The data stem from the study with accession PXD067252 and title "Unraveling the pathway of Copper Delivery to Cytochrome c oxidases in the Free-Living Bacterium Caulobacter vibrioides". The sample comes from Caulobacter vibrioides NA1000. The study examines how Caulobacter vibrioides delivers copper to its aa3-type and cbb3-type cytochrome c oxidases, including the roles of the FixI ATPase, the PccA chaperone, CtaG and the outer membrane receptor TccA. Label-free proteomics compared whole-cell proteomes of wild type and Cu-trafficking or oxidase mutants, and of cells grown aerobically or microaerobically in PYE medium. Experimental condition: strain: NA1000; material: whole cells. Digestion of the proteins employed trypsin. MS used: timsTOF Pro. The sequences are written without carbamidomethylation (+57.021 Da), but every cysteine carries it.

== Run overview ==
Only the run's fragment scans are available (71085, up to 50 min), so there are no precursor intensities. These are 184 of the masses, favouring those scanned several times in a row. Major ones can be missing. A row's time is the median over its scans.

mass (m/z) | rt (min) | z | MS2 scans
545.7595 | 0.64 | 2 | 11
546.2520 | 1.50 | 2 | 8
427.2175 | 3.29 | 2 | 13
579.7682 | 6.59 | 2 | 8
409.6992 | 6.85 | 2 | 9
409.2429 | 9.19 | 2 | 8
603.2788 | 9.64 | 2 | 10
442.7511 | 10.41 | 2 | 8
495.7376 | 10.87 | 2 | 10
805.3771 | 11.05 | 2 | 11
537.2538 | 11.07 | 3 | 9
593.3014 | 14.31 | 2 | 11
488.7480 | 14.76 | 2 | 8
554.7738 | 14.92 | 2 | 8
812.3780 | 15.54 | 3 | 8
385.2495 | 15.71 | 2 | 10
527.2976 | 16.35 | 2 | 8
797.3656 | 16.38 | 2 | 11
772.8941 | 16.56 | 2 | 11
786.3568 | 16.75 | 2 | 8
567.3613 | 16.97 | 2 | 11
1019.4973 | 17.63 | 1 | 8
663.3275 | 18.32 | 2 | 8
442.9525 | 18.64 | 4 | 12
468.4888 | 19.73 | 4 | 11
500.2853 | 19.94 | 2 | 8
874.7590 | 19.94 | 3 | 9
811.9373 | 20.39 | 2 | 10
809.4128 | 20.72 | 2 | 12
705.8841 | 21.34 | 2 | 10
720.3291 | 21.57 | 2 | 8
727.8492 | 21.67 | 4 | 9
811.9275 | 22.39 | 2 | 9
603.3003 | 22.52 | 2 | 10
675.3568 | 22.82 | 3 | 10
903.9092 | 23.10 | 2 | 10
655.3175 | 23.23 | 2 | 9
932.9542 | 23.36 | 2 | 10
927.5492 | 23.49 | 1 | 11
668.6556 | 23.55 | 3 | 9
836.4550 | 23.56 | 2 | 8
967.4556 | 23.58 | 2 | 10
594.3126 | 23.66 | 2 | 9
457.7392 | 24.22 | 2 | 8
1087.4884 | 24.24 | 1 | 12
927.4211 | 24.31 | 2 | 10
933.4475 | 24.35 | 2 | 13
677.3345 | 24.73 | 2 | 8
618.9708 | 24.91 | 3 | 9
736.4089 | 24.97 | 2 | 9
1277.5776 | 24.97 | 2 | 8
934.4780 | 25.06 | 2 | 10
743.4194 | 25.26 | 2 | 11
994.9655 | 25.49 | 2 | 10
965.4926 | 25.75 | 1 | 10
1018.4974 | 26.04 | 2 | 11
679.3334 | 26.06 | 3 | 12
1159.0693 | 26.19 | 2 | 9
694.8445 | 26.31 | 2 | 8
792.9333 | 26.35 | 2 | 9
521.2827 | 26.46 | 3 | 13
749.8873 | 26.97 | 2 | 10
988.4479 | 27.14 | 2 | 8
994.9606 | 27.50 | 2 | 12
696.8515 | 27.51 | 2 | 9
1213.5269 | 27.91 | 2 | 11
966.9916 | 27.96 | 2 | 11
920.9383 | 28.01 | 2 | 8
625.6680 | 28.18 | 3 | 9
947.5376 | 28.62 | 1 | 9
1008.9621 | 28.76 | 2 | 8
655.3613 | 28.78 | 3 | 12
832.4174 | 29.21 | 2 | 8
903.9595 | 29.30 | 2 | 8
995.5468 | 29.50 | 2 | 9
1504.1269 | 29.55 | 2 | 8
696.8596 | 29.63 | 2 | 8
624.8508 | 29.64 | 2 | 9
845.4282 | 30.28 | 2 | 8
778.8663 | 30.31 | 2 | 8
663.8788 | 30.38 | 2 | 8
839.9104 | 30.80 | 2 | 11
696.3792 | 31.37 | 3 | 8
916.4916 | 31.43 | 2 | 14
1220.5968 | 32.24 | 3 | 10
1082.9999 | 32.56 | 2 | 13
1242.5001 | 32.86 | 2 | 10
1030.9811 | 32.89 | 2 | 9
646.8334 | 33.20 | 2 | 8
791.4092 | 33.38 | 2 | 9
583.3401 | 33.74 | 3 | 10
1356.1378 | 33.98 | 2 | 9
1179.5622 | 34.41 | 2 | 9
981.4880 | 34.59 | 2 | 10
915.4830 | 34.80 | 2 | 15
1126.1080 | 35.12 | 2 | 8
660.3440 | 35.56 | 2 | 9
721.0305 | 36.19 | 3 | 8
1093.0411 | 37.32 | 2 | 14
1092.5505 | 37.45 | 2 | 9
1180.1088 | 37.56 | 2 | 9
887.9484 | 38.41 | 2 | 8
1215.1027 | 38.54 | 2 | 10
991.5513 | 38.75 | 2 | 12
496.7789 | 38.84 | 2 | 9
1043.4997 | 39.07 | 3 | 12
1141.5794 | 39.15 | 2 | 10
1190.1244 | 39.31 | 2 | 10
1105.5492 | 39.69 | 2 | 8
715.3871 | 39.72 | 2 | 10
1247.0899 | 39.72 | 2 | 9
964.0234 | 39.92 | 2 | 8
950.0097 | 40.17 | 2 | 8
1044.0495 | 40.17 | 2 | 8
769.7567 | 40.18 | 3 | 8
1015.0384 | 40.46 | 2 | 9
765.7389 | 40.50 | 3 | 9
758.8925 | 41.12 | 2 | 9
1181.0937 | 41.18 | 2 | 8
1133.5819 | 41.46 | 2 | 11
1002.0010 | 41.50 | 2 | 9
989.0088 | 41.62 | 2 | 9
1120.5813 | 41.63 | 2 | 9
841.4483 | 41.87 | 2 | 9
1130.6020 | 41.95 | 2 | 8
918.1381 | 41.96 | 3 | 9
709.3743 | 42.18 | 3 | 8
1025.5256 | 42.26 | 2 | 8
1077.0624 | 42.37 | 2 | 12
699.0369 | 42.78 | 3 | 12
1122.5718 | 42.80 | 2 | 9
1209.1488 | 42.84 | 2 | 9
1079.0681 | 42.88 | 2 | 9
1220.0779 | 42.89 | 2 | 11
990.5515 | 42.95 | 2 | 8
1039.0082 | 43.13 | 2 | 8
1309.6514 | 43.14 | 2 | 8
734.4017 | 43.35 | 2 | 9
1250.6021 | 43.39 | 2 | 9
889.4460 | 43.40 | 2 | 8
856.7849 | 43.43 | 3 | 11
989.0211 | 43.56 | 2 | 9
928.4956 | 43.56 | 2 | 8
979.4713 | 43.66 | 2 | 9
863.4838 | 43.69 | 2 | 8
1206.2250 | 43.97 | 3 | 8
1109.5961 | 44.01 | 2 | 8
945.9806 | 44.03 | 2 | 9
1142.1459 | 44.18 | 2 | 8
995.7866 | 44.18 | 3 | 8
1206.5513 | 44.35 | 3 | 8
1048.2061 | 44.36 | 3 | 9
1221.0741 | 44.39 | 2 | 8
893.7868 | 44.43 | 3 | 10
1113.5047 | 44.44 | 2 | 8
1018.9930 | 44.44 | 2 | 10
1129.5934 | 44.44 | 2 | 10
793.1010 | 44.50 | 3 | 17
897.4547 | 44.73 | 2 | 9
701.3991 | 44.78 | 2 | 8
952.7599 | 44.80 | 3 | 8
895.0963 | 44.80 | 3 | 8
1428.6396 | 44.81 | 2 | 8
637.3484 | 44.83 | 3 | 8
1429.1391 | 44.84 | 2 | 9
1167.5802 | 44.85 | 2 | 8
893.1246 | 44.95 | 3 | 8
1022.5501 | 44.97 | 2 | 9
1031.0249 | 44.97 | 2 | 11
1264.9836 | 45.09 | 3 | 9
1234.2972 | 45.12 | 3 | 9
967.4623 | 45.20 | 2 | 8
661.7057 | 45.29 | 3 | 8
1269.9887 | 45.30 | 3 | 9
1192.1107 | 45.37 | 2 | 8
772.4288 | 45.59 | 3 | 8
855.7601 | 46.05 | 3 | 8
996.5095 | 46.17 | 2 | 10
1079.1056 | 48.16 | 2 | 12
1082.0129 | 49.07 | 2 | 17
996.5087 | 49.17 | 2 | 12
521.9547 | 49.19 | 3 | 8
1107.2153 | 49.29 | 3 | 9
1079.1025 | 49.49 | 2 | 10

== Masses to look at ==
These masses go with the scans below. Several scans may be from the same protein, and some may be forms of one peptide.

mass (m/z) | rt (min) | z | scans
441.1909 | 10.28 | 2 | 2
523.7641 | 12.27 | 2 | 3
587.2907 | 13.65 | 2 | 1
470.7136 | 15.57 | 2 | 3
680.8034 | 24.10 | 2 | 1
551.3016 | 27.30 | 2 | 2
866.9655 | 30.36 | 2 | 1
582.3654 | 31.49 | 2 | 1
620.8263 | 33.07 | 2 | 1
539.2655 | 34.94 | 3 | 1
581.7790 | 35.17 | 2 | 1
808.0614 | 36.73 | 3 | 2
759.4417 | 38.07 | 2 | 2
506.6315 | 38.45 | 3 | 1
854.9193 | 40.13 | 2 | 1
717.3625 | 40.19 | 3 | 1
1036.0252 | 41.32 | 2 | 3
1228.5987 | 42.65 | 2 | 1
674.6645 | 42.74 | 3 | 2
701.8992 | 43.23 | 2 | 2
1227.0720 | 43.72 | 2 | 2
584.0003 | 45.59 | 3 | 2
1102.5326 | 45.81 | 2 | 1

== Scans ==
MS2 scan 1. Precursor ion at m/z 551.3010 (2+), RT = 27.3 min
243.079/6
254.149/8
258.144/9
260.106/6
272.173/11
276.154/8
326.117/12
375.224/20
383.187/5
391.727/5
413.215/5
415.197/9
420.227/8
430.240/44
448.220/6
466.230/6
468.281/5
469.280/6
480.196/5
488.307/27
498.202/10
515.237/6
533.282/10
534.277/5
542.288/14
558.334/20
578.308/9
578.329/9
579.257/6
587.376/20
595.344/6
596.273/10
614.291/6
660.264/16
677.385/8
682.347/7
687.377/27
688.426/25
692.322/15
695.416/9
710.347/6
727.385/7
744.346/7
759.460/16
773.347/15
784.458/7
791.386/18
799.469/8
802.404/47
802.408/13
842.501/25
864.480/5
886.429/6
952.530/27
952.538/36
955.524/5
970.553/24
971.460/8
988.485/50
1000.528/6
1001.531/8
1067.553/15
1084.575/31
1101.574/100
Interpreted peaks:
276.154 → y2
375.224 → y3
488.307 → y4
614.291 → b5
727.385 → b6
258.144 → y2-18
596.273 → b5-18
710.347 → b6-17
542.288 → p-18(2+)
ID: RNLDDLVEK
Probability: 90%

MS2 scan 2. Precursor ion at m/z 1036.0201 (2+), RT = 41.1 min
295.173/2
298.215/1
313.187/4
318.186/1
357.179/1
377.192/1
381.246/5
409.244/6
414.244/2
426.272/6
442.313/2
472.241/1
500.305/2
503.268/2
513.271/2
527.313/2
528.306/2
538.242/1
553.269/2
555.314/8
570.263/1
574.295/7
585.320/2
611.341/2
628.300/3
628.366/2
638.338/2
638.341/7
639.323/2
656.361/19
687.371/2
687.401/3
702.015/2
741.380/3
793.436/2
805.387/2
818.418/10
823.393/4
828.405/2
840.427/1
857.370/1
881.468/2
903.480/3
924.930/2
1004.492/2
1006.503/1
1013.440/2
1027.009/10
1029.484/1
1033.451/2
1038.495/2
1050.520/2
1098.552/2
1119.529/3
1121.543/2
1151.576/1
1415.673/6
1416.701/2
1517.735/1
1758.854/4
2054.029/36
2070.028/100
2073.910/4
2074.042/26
Interpreted peaks:
574.295 → y5
687.371 → y6
818.418 → y7
1004.492 → y8
1119.529 → y9
1415.673 → y12
823.393 → y14(2+)
1758.854 → y15
313.187 → b3
426.272 → b4
555.314 → b5
656.361 → b6
881.468 → b8
295.173 → b3-18
409.244 → b4-17
638.341 → b6-18
639.323 → b6-17
1050.520 → b10-17
628.366 → a6
1027.009 → p-18(2+)
298.215 → int(LAI)
ID: QLAIETPQADWMIAEQAR
Probability: 99%

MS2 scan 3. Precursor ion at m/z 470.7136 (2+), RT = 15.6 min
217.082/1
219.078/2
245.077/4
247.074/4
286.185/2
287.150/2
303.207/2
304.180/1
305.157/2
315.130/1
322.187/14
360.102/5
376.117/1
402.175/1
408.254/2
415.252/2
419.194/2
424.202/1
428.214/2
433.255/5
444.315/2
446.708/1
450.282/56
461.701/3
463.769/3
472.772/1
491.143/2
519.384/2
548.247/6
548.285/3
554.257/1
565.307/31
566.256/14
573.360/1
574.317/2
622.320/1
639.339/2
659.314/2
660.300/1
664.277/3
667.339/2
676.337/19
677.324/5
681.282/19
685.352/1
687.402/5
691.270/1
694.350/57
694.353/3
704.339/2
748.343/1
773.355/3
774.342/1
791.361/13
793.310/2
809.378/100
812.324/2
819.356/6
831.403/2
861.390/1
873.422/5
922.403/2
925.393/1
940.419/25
Interpreted peaks:
450.282 → y3
565.307 → y4
694.350 → y5
809.378 → y6
247.074 → b2
376.117 → b3
491.143 → b4
286.185 → y2-17
433.255 → y3-17
548.285 → y4-17
676.337 → y5-18
677.324 → y5-17
791.361 → y6-18
219.078 → a2
940.419 → p
217.082 → int(DE-28)
245.077 → int(DE)
360.102 → int(DED)
548.247 → int(EDFR)
ID: MDEDFRK
Probability: 99%

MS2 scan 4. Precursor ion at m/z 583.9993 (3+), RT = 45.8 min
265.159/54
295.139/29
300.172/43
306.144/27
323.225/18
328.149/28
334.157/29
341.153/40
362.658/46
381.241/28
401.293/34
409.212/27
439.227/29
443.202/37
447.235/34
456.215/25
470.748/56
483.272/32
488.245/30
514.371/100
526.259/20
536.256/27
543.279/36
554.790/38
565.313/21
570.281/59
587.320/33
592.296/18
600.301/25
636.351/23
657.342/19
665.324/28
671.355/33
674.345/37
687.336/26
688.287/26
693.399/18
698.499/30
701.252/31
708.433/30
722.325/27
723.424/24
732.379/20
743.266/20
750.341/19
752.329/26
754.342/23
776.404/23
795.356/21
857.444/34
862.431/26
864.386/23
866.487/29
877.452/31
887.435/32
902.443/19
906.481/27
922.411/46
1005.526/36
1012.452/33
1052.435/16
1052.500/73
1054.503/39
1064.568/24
Interpreted peaks:
401.293 → y3
514.371 → y4
698.499 → y6
795.356 → b8
1052.500 → b11
864.386 → b9-18
ID: GDSDAHIVSGLIAILLR
Probability: 90%

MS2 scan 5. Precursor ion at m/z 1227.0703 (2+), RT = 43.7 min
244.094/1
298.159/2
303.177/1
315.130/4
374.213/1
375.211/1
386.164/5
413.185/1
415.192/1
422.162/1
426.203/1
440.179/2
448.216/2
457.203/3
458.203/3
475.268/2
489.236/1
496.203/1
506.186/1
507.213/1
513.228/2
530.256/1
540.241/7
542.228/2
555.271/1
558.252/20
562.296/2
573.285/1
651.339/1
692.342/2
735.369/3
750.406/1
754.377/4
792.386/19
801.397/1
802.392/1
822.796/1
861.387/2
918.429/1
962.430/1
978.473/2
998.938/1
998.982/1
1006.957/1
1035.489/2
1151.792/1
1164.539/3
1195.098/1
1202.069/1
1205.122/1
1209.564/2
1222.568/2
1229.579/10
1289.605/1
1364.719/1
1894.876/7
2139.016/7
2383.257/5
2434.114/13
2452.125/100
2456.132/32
Interpreted peaks: none
ID: no peptide assigned
Part of the spectrum fits: DQAAATPVYEEIEGWTESTAGAR, 2+, precursor 1226.57. Ions: b2 244.094, y3 303.177, b3 315.130, y4 374.213, b4 386.164, b5 457.203, b6 558.252, y6 562.296, b8 754.377, y8 792.386, y10 1035.489, y17 1894.876

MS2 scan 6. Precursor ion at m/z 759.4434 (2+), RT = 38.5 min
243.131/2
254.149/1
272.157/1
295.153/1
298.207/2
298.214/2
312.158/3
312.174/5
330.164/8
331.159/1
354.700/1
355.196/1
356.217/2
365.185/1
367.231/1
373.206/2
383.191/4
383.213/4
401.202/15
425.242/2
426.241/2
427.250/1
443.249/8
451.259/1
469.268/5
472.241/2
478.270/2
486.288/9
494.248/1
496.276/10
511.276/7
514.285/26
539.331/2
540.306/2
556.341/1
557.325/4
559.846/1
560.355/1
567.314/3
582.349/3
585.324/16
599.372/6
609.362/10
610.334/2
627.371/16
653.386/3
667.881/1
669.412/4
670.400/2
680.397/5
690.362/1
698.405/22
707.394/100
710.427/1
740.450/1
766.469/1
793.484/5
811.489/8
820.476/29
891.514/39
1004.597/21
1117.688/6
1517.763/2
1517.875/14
Interpreted peaks:
312.174 → y2
383.213 → y3
511.276 → y5
610.334 → y6
707.394 → y7
820.476 → y8
891.514 → y9
1004.597 → y10
1117.688 → y11
272.157 → b3
401.202 → b4
514.285 → b5
627.371 → b6
698.405 → b7
811.489 → b8
295.153 → y2-17
494.248 → y5-17
690.362 → y7-17
254.149 → b3-18
383.191 → b4-18
496.276 → b5-18
609.362 → b6-18
680.397 → b7-18
793.484 → b8-18
373.206 → a4
486.288 → a5
599.372 → a6
1517.875 → p
243.131 → int(EL)
298.214 → int(LLA)
330.164 → int(SEL)
356.217 → int(ELL)
367.231 → int(LPVG)
427.250 → int(ELLA)
443.249 → int(SELL)
ID: LASELLALPVGAAHR
Probability: 99%

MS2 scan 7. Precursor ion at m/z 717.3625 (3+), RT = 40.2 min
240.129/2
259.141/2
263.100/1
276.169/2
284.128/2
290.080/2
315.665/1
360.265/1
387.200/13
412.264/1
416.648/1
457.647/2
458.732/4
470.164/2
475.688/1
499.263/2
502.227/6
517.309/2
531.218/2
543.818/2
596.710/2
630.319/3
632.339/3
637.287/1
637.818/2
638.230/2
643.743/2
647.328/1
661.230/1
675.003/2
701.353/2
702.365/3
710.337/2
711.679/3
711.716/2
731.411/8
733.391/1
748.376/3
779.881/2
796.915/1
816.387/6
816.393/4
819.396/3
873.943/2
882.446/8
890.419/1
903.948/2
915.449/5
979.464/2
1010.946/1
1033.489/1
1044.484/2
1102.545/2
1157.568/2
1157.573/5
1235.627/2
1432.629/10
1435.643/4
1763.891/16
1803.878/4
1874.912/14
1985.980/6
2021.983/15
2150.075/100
Interpreted peaks:
387.200 → y3
502.227 → y4
630.319 → y5
315.665 → y5(2+)
701.353 → y6
816.387 → y7
915.449 → y8
1044.484 → y9
1157.573 → y10
710.337 → y12(2+)
873.943 → y15(2+)
1803.878 → y16
1874.912 → y17
2021.983 → y18
276.169 → b2
517.309 → b5
632.339 → b6
731.411 → b7
1235.627 → b11
1763.891 → b16
882.446 → b16(2+)
259.141 → b2-17
979.464 → b18-18(2+)
711.679 → p-17(3+)
2150.075 → p
263.100 → int(FD)
ID: KFAGIDVFDIEVDAKDPDR
Probability: 99%

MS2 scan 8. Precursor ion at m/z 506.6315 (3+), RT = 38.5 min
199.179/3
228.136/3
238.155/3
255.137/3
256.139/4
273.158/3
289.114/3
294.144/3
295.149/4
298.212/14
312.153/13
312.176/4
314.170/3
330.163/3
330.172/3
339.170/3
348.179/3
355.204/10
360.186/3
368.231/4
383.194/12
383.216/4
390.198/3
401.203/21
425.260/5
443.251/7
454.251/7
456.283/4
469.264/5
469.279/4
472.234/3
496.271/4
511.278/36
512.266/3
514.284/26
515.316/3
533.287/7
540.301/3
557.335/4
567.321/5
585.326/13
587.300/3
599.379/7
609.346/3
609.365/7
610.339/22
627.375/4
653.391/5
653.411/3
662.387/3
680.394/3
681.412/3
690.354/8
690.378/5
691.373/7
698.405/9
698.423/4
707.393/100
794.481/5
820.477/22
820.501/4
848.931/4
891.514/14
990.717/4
The same neutral mass as scan 6, in a different charge state and at about the same time. Shared peaks include that scan's b7, y2, y3, y5, y6, y7, y8 and y9.
Interpreted peaks:
312.176 → y2
383.216 → y3
454.251 → y4
511.278 → y5
256.139 → y5(2+)
610.339 → y6
707.393 → y7
820.477 → y8
891.514 → y9
401.203 → b4
514.284 → b5
627.375 → b6
698.405 → b7
295.149 → y2-17
690.378 → y7-17
383.194 → b4-18
496.271 → b5-18
609.365 → b6-18
680.394 → b7-18
599.379 → a6
228.136 → int(VGA)
298.212 → int(LLA)
312.153 → int(SEL-18)
330.163 → int(SEL)
443.251 → int(SELL)
ID: LASELLALPVGAAHR
Probability: 99%

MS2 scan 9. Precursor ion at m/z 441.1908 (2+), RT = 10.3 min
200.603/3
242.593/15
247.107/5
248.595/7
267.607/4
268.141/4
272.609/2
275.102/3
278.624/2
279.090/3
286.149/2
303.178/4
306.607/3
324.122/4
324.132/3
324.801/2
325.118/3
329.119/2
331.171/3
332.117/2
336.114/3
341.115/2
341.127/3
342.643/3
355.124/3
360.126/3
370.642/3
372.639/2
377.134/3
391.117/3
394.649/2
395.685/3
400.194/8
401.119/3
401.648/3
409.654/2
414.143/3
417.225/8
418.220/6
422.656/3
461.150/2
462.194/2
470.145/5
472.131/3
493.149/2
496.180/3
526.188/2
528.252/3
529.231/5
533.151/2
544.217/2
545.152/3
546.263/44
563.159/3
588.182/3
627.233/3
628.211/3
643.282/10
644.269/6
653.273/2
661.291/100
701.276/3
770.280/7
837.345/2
Interpreted peaks:
303.178 → y2
417.225 → y3
546.263 → y4
661.291 → y5
336.114 → b3
286.149 → y2-17
400.194 → y3-17
528.252 → y4-18
529.231 → y4-17
643.282 → y5-18
644.269 → y5-17
ID: GYDENQR
Probability: 99%

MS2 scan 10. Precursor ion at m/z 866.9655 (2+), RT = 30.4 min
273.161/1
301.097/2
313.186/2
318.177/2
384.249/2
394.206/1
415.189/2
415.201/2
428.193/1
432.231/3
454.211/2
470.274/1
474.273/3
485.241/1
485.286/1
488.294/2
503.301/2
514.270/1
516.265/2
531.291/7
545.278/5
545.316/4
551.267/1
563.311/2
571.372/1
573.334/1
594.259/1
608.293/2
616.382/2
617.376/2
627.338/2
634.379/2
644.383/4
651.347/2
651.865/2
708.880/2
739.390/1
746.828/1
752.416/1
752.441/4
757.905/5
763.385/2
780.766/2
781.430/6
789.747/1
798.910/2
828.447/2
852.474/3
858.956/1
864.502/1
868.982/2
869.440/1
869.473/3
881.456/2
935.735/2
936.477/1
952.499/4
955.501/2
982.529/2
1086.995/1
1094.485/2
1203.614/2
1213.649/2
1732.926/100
Interpreted peaks:
752.416 → y6
881.456 → y7
952.499 → y8
545.278 → y9(2+)
651.347 → y11(2+)
757.905 → y13(2+)
318.177 → b3
432.231 → b4
531.291 → b5
644.383 → b6
781.430 → b7
852.474 → b8
470.274 → y4-17
415.201 → b4-17
514.270 → b5-17
627.338 → b6-17
551.267 → b10-17(2+)
616.382 → a6
1732.926 → p
313.186 → int(VNV)
ID: FAVNVLHAEHQQLAR
Probability: 99%

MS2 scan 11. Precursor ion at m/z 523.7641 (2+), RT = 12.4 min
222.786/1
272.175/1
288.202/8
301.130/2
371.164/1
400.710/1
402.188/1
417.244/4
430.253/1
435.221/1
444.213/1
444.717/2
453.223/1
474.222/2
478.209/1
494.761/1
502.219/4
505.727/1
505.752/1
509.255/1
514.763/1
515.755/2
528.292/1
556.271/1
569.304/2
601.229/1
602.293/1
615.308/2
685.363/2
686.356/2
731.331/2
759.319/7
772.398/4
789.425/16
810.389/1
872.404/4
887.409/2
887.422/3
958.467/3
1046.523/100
Interpreted peaks:
288.202 → y2
417.244 → y3
789.425 → y6
759.319 → b7
872.404 → b8
685.363 → y5-17
772.398 → y6-17
887.422 → y7-17
444.213 → y7-17(2+)
958.467 → y8-17
371.164 → b7-18(2+)
731.331 → a7
514.763 → p-18(2+)
1046.523 → p
ID: AADSREELR
Probability: 98%

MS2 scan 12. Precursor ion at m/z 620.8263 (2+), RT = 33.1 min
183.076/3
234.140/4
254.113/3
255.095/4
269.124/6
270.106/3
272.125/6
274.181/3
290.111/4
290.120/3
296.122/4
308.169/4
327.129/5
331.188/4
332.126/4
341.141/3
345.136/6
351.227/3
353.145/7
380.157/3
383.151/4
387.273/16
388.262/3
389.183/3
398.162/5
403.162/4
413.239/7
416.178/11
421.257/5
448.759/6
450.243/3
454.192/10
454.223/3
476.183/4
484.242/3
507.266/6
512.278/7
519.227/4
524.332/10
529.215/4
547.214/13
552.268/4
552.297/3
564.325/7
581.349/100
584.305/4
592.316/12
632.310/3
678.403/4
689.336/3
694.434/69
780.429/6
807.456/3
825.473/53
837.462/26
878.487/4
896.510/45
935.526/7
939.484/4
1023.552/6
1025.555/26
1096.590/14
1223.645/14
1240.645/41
Interpreted peaks:
387.273 → y3
524.332 → y4
581.349 → y5
694.434 → y6
825.473 → y7
413.239 → y7(2+)
896.510 → y8
448.759 → y8(2+)
1025.555 → y9
1096.590 → y10
592.316 → y11(2+)
345.136 → b4
416.178 → b5
547.214 → b6
484.242 → b10(2+)
564.325 → y5-17
327.129 → b4-18
398.162 → b5-18
529.215 → b6-18
1240.645 → p
254.113 → int(AEA-18)
272.125 → int(AEA)
308.169 → int(IGH)
332.126 → int(EAM)
403.162 → int(AEAM)
421.257 → int(IGHL)
ID: GSAEAMIGHLVR
Probability: 99%

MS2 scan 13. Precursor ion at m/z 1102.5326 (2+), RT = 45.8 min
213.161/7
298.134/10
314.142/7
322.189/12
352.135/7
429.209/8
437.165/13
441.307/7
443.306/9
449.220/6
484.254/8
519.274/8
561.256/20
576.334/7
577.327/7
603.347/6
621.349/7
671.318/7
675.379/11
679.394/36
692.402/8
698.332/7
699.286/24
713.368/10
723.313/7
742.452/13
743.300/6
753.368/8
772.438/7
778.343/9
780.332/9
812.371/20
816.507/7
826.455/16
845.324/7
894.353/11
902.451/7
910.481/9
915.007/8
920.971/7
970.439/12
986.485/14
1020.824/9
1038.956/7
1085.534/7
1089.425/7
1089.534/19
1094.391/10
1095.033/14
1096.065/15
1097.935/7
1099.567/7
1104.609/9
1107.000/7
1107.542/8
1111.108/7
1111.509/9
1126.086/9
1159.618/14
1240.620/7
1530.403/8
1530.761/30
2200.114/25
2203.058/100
Interpreted peaks:
322.189 → y2
679.394 → y5
826.455 → y6
986.485 → y7
1099.567 → y8
437.165 → b4
778.343 → b7
ID: SDYANQVNNVLCFPFIFR
Probability: 90%

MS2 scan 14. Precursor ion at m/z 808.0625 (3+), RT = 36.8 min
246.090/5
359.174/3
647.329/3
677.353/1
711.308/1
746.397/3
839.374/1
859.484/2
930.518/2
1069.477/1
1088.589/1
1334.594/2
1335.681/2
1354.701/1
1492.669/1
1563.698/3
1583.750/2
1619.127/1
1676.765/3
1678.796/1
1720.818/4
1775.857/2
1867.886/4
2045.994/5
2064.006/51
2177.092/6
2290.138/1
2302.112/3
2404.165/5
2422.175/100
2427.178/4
Interpreted peaks:
647.329 → y6
746.397 → y7
859.484 → y8
930.518 → y9
1088.589 → y11
677.353 → y13(2+)
1583.750 → y15
1720.818 → y16
1867.886 → y17
2064.006 → y19
2177.092 → y20
246.090 → b2
359.174 → b3
1069.477 → b9
1334.594 → b11
1492.669 → b13
1563.698 → b14
1775.857 → b16
2045.994 → y19-18
2422.175 → p
711.308 → int(PVFHDD)
ID: MNIPVFHDDQHGTAIVCAAAVR
Probability: 99%

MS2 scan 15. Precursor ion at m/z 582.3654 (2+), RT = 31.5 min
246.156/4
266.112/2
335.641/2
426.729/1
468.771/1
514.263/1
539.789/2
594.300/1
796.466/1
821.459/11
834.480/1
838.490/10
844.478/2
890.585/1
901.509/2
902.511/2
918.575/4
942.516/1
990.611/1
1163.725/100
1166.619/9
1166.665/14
Interpreted peaks:
246.156 → y2
838.490 → y7
918.575 → b8
821.459 → y7-17
890.585 → a8
1163.725 → p
ID: IVIPIRPEAR
Probability: 60%

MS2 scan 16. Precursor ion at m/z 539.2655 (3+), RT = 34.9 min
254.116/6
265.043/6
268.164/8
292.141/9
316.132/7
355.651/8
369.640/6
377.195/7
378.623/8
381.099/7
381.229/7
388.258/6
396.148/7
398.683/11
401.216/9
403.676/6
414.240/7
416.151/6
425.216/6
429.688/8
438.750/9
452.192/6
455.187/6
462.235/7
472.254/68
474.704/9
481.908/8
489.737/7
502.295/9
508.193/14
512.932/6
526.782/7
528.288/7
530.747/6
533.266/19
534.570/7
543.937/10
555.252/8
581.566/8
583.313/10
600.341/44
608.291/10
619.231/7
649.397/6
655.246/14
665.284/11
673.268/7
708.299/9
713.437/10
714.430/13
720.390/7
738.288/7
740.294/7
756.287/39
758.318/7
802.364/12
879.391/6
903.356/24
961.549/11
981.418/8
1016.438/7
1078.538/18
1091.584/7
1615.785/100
Interpreted peaks:
401.216 → y3
472.254 → y4
600.341 → y5
713.437 → y6
961.549 → y8
655.246 → b5
756.287 → b6
903.356 → b7
452.192 → b7(2+)
1016.438 → b8
608.291 → b10(2+)
583.313 → y5-17
508.193 → b4-18
738.288 → b6-18
369.640 → b6-18(2+)
533.266 → p-18(3+)
1615.785 → p
ID: HDSWETFLKAPER
Probability: 99%

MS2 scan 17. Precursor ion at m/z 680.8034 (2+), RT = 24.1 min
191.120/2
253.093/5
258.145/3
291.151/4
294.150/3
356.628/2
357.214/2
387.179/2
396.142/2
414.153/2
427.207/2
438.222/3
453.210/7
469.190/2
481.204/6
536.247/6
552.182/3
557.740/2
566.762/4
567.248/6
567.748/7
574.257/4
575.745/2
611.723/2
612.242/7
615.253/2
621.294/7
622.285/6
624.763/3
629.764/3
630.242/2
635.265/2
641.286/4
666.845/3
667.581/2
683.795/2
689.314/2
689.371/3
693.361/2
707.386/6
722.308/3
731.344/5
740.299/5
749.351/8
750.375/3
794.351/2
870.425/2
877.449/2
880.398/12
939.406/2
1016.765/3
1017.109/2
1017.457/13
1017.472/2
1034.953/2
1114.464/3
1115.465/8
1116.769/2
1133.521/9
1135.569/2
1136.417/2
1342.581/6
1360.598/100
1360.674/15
Interpreted peaks:
621.294 → y5
749.351 → y6
880.398 → y7
1017.457 → y8
481.204 → b4
612.242 → b5
740.299 → b6
731.344 → y6-18
1114.464 → y9-18
1115.465 → y9-17
557.740 → y9-18(2+)
615.253 → y10-18(2+)
453.210 → a4
1360.598 → p
ID: LDDHMQTMVDR
Probability: 90%

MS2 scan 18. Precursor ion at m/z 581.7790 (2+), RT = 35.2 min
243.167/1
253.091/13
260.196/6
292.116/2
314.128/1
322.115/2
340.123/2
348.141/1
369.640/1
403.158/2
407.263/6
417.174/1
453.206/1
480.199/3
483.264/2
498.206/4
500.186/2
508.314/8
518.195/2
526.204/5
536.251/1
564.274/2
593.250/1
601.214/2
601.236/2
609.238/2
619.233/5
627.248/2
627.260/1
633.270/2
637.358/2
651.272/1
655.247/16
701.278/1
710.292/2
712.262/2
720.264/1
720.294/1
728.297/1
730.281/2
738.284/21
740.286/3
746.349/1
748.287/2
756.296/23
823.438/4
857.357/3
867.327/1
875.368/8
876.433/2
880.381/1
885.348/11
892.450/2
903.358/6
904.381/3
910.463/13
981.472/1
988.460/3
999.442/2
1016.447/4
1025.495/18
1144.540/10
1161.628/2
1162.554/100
Against scan 16, this peptide measures about 453.23 Da lighter. Recurring here: scan 16's b5, b6, b7 and b8. Moved by the same mass: that scan's y8 to 508.314 (y4 here).
Interpreted peaks:
260.196 → y2
407.263 → y3
508.314 → y4
637.358 → y5
823.438 → y6
910.463 → y7
1025.495 → y8
253.091 → b2
340.123 → b3
526.204 → b4
655.247 → b5
756.296 → b6
903.358 → b7
1016.447 → b8
243.167 → y2-17
892.450 → y7-18
322.115 → b3-18
738.284 → b6-18
369.640 → b6-18(2+)
885.348 → b7-18
498.206 → a4
627.248 → a5
728.297 → a6
875.368 → a7
1162.554 → p
417.174 → int(WET)
ID: HDSWETFLK
Probability: 99%

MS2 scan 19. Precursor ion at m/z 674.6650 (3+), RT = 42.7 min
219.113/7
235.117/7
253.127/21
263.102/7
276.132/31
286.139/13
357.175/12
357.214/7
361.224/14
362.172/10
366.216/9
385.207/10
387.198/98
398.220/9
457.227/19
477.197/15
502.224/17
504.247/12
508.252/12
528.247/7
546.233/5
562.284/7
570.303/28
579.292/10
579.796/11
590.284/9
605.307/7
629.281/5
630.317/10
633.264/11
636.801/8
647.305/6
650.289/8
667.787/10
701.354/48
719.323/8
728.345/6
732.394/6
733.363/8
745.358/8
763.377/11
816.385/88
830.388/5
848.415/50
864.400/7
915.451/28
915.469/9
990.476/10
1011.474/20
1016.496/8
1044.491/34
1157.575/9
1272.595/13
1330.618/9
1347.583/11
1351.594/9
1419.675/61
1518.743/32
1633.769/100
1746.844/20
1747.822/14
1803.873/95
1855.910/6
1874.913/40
Compared with scan 7, the neutral mass is about 128.09 Da lighter. Shared peaks include scan 7's y5, y6, y7, y8, y9, y10, y16 and y17. Moved by the same mass: that scan's b6 to 504.247 (b5 here).
Interpreted peaks:
387.198 → y3
502.224 → y4
630.317 → y5
701.354 → y6
816.385 → y7
915.451 → y8
1044.491 → y9
1157.575 → y10
579.292 → y10(2+)
1272.595 → y11
636.801 → y11(2+)
1419.675 → y12
1518.743 → y13
1633.769 → y14
1746.844 → y15
1803.873 → y16
1874.913 → y17
219.113 → b2
276.132 → b3
504.247 → b5
263.102 → int(FD)
286.139 → int(GID)
357.175 → int(AGID)
362.172 → int(DVF)
385.207 → int(GIDV)
457.227 → int(DIEV)
477.197 → int(DVFD)
579.796 → y10(2+) iso1
ID: FAGIDVFDIEVDAKDPDR
Probability: 99%

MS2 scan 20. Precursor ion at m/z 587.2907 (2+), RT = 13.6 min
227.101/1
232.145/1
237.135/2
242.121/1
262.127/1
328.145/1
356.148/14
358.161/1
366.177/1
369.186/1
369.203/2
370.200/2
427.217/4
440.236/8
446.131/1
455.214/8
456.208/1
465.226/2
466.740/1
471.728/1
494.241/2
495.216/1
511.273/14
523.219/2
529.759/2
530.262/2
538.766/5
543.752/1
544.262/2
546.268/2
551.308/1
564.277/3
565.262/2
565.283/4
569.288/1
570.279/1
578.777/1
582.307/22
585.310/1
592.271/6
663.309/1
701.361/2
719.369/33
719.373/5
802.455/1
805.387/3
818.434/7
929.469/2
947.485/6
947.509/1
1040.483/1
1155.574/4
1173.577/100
Interpreted peaks:
369.203 → y3
440.236 → y4
511.273 → y5
582.307 → y6
719.369 → y7
818.434 → y8
947.485 → y9
538.766 → y10(2+)
227.101 → b2
356.148 → b3
455.214 → b4
592.271 → b5
663.309 → b6
805.387 → b8
471.728 → b9(2+)
494.241 → y5-17
565.283 → y6-17
929.469 → y9-18
529.759 → y10-18(2+)
530.262 → y10-17(2+)
328.145 → a3
427.217 → a4
564.277 → a5
578.777 → p-17(2+)
1173.577 → p
237.135 → int(VH)
358.161 → int(EEV)
366.177 → int(EVH)
495.216 → int(EEVH)
ID: PEEVHAAAHGR
Probability: 99%

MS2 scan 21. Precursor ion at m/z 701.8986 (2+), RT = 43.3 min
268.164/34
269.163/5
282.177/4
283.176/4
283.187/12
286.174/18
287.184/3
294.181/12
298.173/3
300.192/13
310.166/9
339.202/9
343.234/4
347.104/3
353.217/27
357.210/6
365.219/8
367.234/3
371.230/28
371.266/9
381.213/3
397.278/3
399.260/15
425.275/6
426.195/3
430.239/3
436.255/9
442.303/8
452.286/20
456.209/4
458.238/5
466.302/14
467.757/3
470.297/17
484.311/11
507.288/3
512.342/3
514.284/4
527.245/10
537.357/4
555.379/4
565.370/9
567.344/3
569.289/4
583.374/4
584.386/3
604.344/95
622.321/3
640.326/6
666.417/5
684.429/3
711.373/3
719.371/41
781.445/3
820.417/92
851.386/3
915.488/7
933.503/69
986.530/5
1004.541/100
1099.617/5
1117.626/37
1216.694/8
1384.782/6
Interpreted peaks:
294.181 → y2
365.219 → y3
436.255 → y4
507.288 → y5
604.344 → y6
719.371 → y7
820.417 → y8
933.503 → y9
1004.541 → y10
1117.626 → y11
1216.694 → y12
286.174 → b3
399.260 → b4
470.297 → b5
684.429 → b7
915.488 → y9-18
986.530 → y10-18
1099.617 → y11-18
268.164 → b3-18
452.286 → b5-18
565.370 → b6-18
666.417 → b7-18
781.445 → b8-18
371.266 → a4
442.303 → a5
300.192 → int(SVL)
371.230 → int(SVLA)
397.278 → int(VLAL)
458.238 → int(PAAAF)
ID: VSVLALTDPAAAFK
Probability: 99%

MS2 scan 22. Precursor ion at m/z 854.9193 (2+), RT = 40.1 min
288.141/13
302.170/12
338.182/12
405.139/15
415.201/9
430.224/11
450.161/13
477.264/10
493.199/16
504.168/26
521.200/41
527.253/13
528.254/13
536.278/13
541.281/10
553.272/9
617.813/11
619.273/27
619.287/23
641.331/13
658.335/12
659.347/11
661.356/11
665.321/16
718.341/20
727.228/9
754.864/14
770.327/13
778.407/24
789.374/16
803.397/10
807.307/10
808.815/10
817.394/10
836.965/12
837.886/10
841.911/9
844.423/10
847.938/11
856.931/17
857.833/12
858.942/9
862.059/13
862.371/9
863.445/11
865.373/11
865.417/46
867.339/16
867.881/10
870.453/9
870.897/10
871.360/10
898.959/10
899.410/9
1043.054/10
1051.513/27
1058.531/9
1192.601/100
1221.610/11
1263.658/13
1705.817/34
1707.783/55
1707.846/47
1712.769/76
Interpreted peaks:
619.273 → y6
718.341 → y7
865.417 → y8
1051.513 → y9
1221.610 → y11
754.864 → y14(2+)
302.170 → b3
658.335 → b7
844.423 → b8
789.374 → y15-18(2+)
527.253 → b6-18
ID: LSTADGIWFVGGDQSR
Probability: 90%

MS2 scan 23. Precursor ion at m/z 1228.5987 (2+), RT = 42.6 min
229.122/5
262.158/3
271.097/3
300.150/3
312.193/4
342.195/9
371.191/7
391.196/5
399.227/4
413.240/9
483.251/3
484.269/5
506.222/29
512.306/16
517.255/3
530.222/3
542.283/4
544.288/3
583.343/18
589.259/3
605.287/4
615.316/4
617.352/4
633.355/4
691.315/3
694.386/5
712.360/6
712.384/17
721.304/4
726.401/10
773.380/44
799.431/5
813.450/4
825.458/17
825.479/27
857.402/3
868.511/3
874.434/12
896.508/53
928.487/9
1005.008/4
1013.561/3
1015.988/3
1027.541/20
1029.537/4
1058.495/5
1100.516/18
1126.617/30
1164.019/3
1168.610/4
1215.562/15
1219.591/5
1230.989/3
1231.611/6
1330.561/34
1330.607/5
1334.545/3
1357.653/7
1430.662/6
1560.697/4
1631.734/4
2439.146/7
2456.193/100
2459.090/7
Interpreted peaks:
391.196 → y3
506.222 → y4
605.287 → y5
773.380 → y7
874.434 → y8
1100.516 → y10
1215.562 → y11
1330.561 → y12
1560.697 → y14
1631.734 → y15
229.122 → b2
413.240 → b4
512.306 → b5
583.343 → b6
712.384 → b7
825.479 → b8
896.508 → b9
1027.541 → b10
1126.617 → b11
857.402 → y8-17
694.386 → b7-18
868.511 → a9
1219.591 → p-18(2+)
2456.193 → p
371.191 → int(AVAE)
ID: EVIAVAEIAMVDDPETPAVDESR
Probability: 90%
Next best: VEIAVAEIAMVDDPETPAVDESR, 5%

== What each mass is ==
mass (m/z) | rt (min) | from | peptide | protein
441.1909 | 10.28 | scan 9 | GYDENQR | Colicin V production protein CvpA (A0A0H3CA62)
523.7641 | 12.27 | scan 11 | AADSREELR | Oligosaccharide translocase/flippase (A0A0H3C5Y2)
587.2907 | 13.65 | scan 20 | PEEVHAAAHGR | trmL
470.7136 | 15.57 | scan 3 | MDEDFRK | NADP-dependent malic enzyme (A0A0H3CCV7)
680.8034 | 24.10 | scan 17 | LDDHMQTMVDR | Beta-lactamase family protein (A0A0H3C8K6)
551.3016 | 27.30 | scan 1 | RNLDDLVEK | Colicin V production protein CvpA (A0A0H3CA62)
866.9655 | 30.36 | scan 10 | FAVNVLHAEHQQLAR | FMN reductase (A0A0H3CAG3)
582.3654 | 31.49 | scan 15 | IVIPIRPEAR (uncertain) | trmL, if the peptide is right
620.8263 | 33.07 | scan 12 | GSAEAMIGHLVR | Cyanophycinase (A0A0H3C454)
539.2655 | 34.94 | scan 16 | HDSWETFLKAPER | trmL
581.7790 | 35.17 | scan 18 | HDSWETFLK | trmL
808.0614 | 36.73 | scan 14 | MNIPVFHDDQHGTAIVCAAAVR | NADP-dependent malic enzyme (A0A0H3CCV7)
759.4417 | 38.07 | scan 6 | LASELLALPVGAAHR | Cyanophycinase (A0A0H3C454)
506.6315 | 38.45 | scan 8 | LASELLALPVGAAHR | Cyanophycinase (A0A0H3C454)
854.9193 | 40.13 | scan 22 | LSTADGIWFVGGDQSR | Cyanophycinase (A0A0H3C454)
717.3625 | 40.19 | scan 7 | KFAGIDVFDIEVDAKDPDR | NADP-dependent malic enzyme (A0A0H3CCV7)
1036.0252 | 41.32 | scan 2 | QLAIETPQADWMIAEQAR | 5-formyltetrahydrofolate cyclo-ligase (A0A0H3CBD3)
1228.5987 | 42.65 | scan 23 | EVIAVAEIAMVDDPETPAVDESR | Cyanophycinase (A0A0H3C454)
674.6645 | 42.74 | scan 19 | FAGIDVFDIEVDAKDPDR | NADP-dependent malic enzyme (A0A0H3CCV7)
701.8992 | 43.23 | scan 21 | VSVLALTDPAAAFK | Oligosaccharide translocase/flippase (A0A0H3C5Y2)
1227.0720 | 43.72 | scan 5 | no label | -
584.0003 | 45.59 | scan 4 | GDSDAHIVSGLIAILLR | sufE
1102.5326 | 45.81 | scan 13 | SDYANQVNNVLCFPFIFR | NADP-dependent malic enzyme (A0A0H3CCV7)

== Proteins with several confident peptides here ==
- Scans 1 and 9: 2 peptides of Colicin V production protein CvpA (CCNA_01731, A0A0H3CA62). These scans cover residues 188-203 of its 205 residues.
- Scans 3, 7, 13, 14 and 19: 5 peptides of NADP-dependent malic enzyme (CCNA_02704, A0A0H3CCV7). These scans cover residues 1-7, 100-118, 154-175 and 311-328 of its 758 residues.
- Scans 6, 8, 12, 22 and 23: 4 peptides of Cyanophycinase (CCNA_00613, A0A0H3C454). These scans cover residues 111-122, 128-150, 164-179 and 376-390 of its 447 residues.
- Scans 11 and 21: 2 peptides of Oligosaccharide translocase/flippase (CCNA_00467, A0A0H3C5Y2). These scans cover residues 70-78 and 271-284 of its 423 residues.
- Scans 16, 18 and 20: 3 peptides of tRNA (cytidine(34)-2'-O)-methyltransferase (trmL, A0A0H3C4U6). These scans cover residues 59-71 and 108-118 of its 154 residues. Scan 15 may belong here too.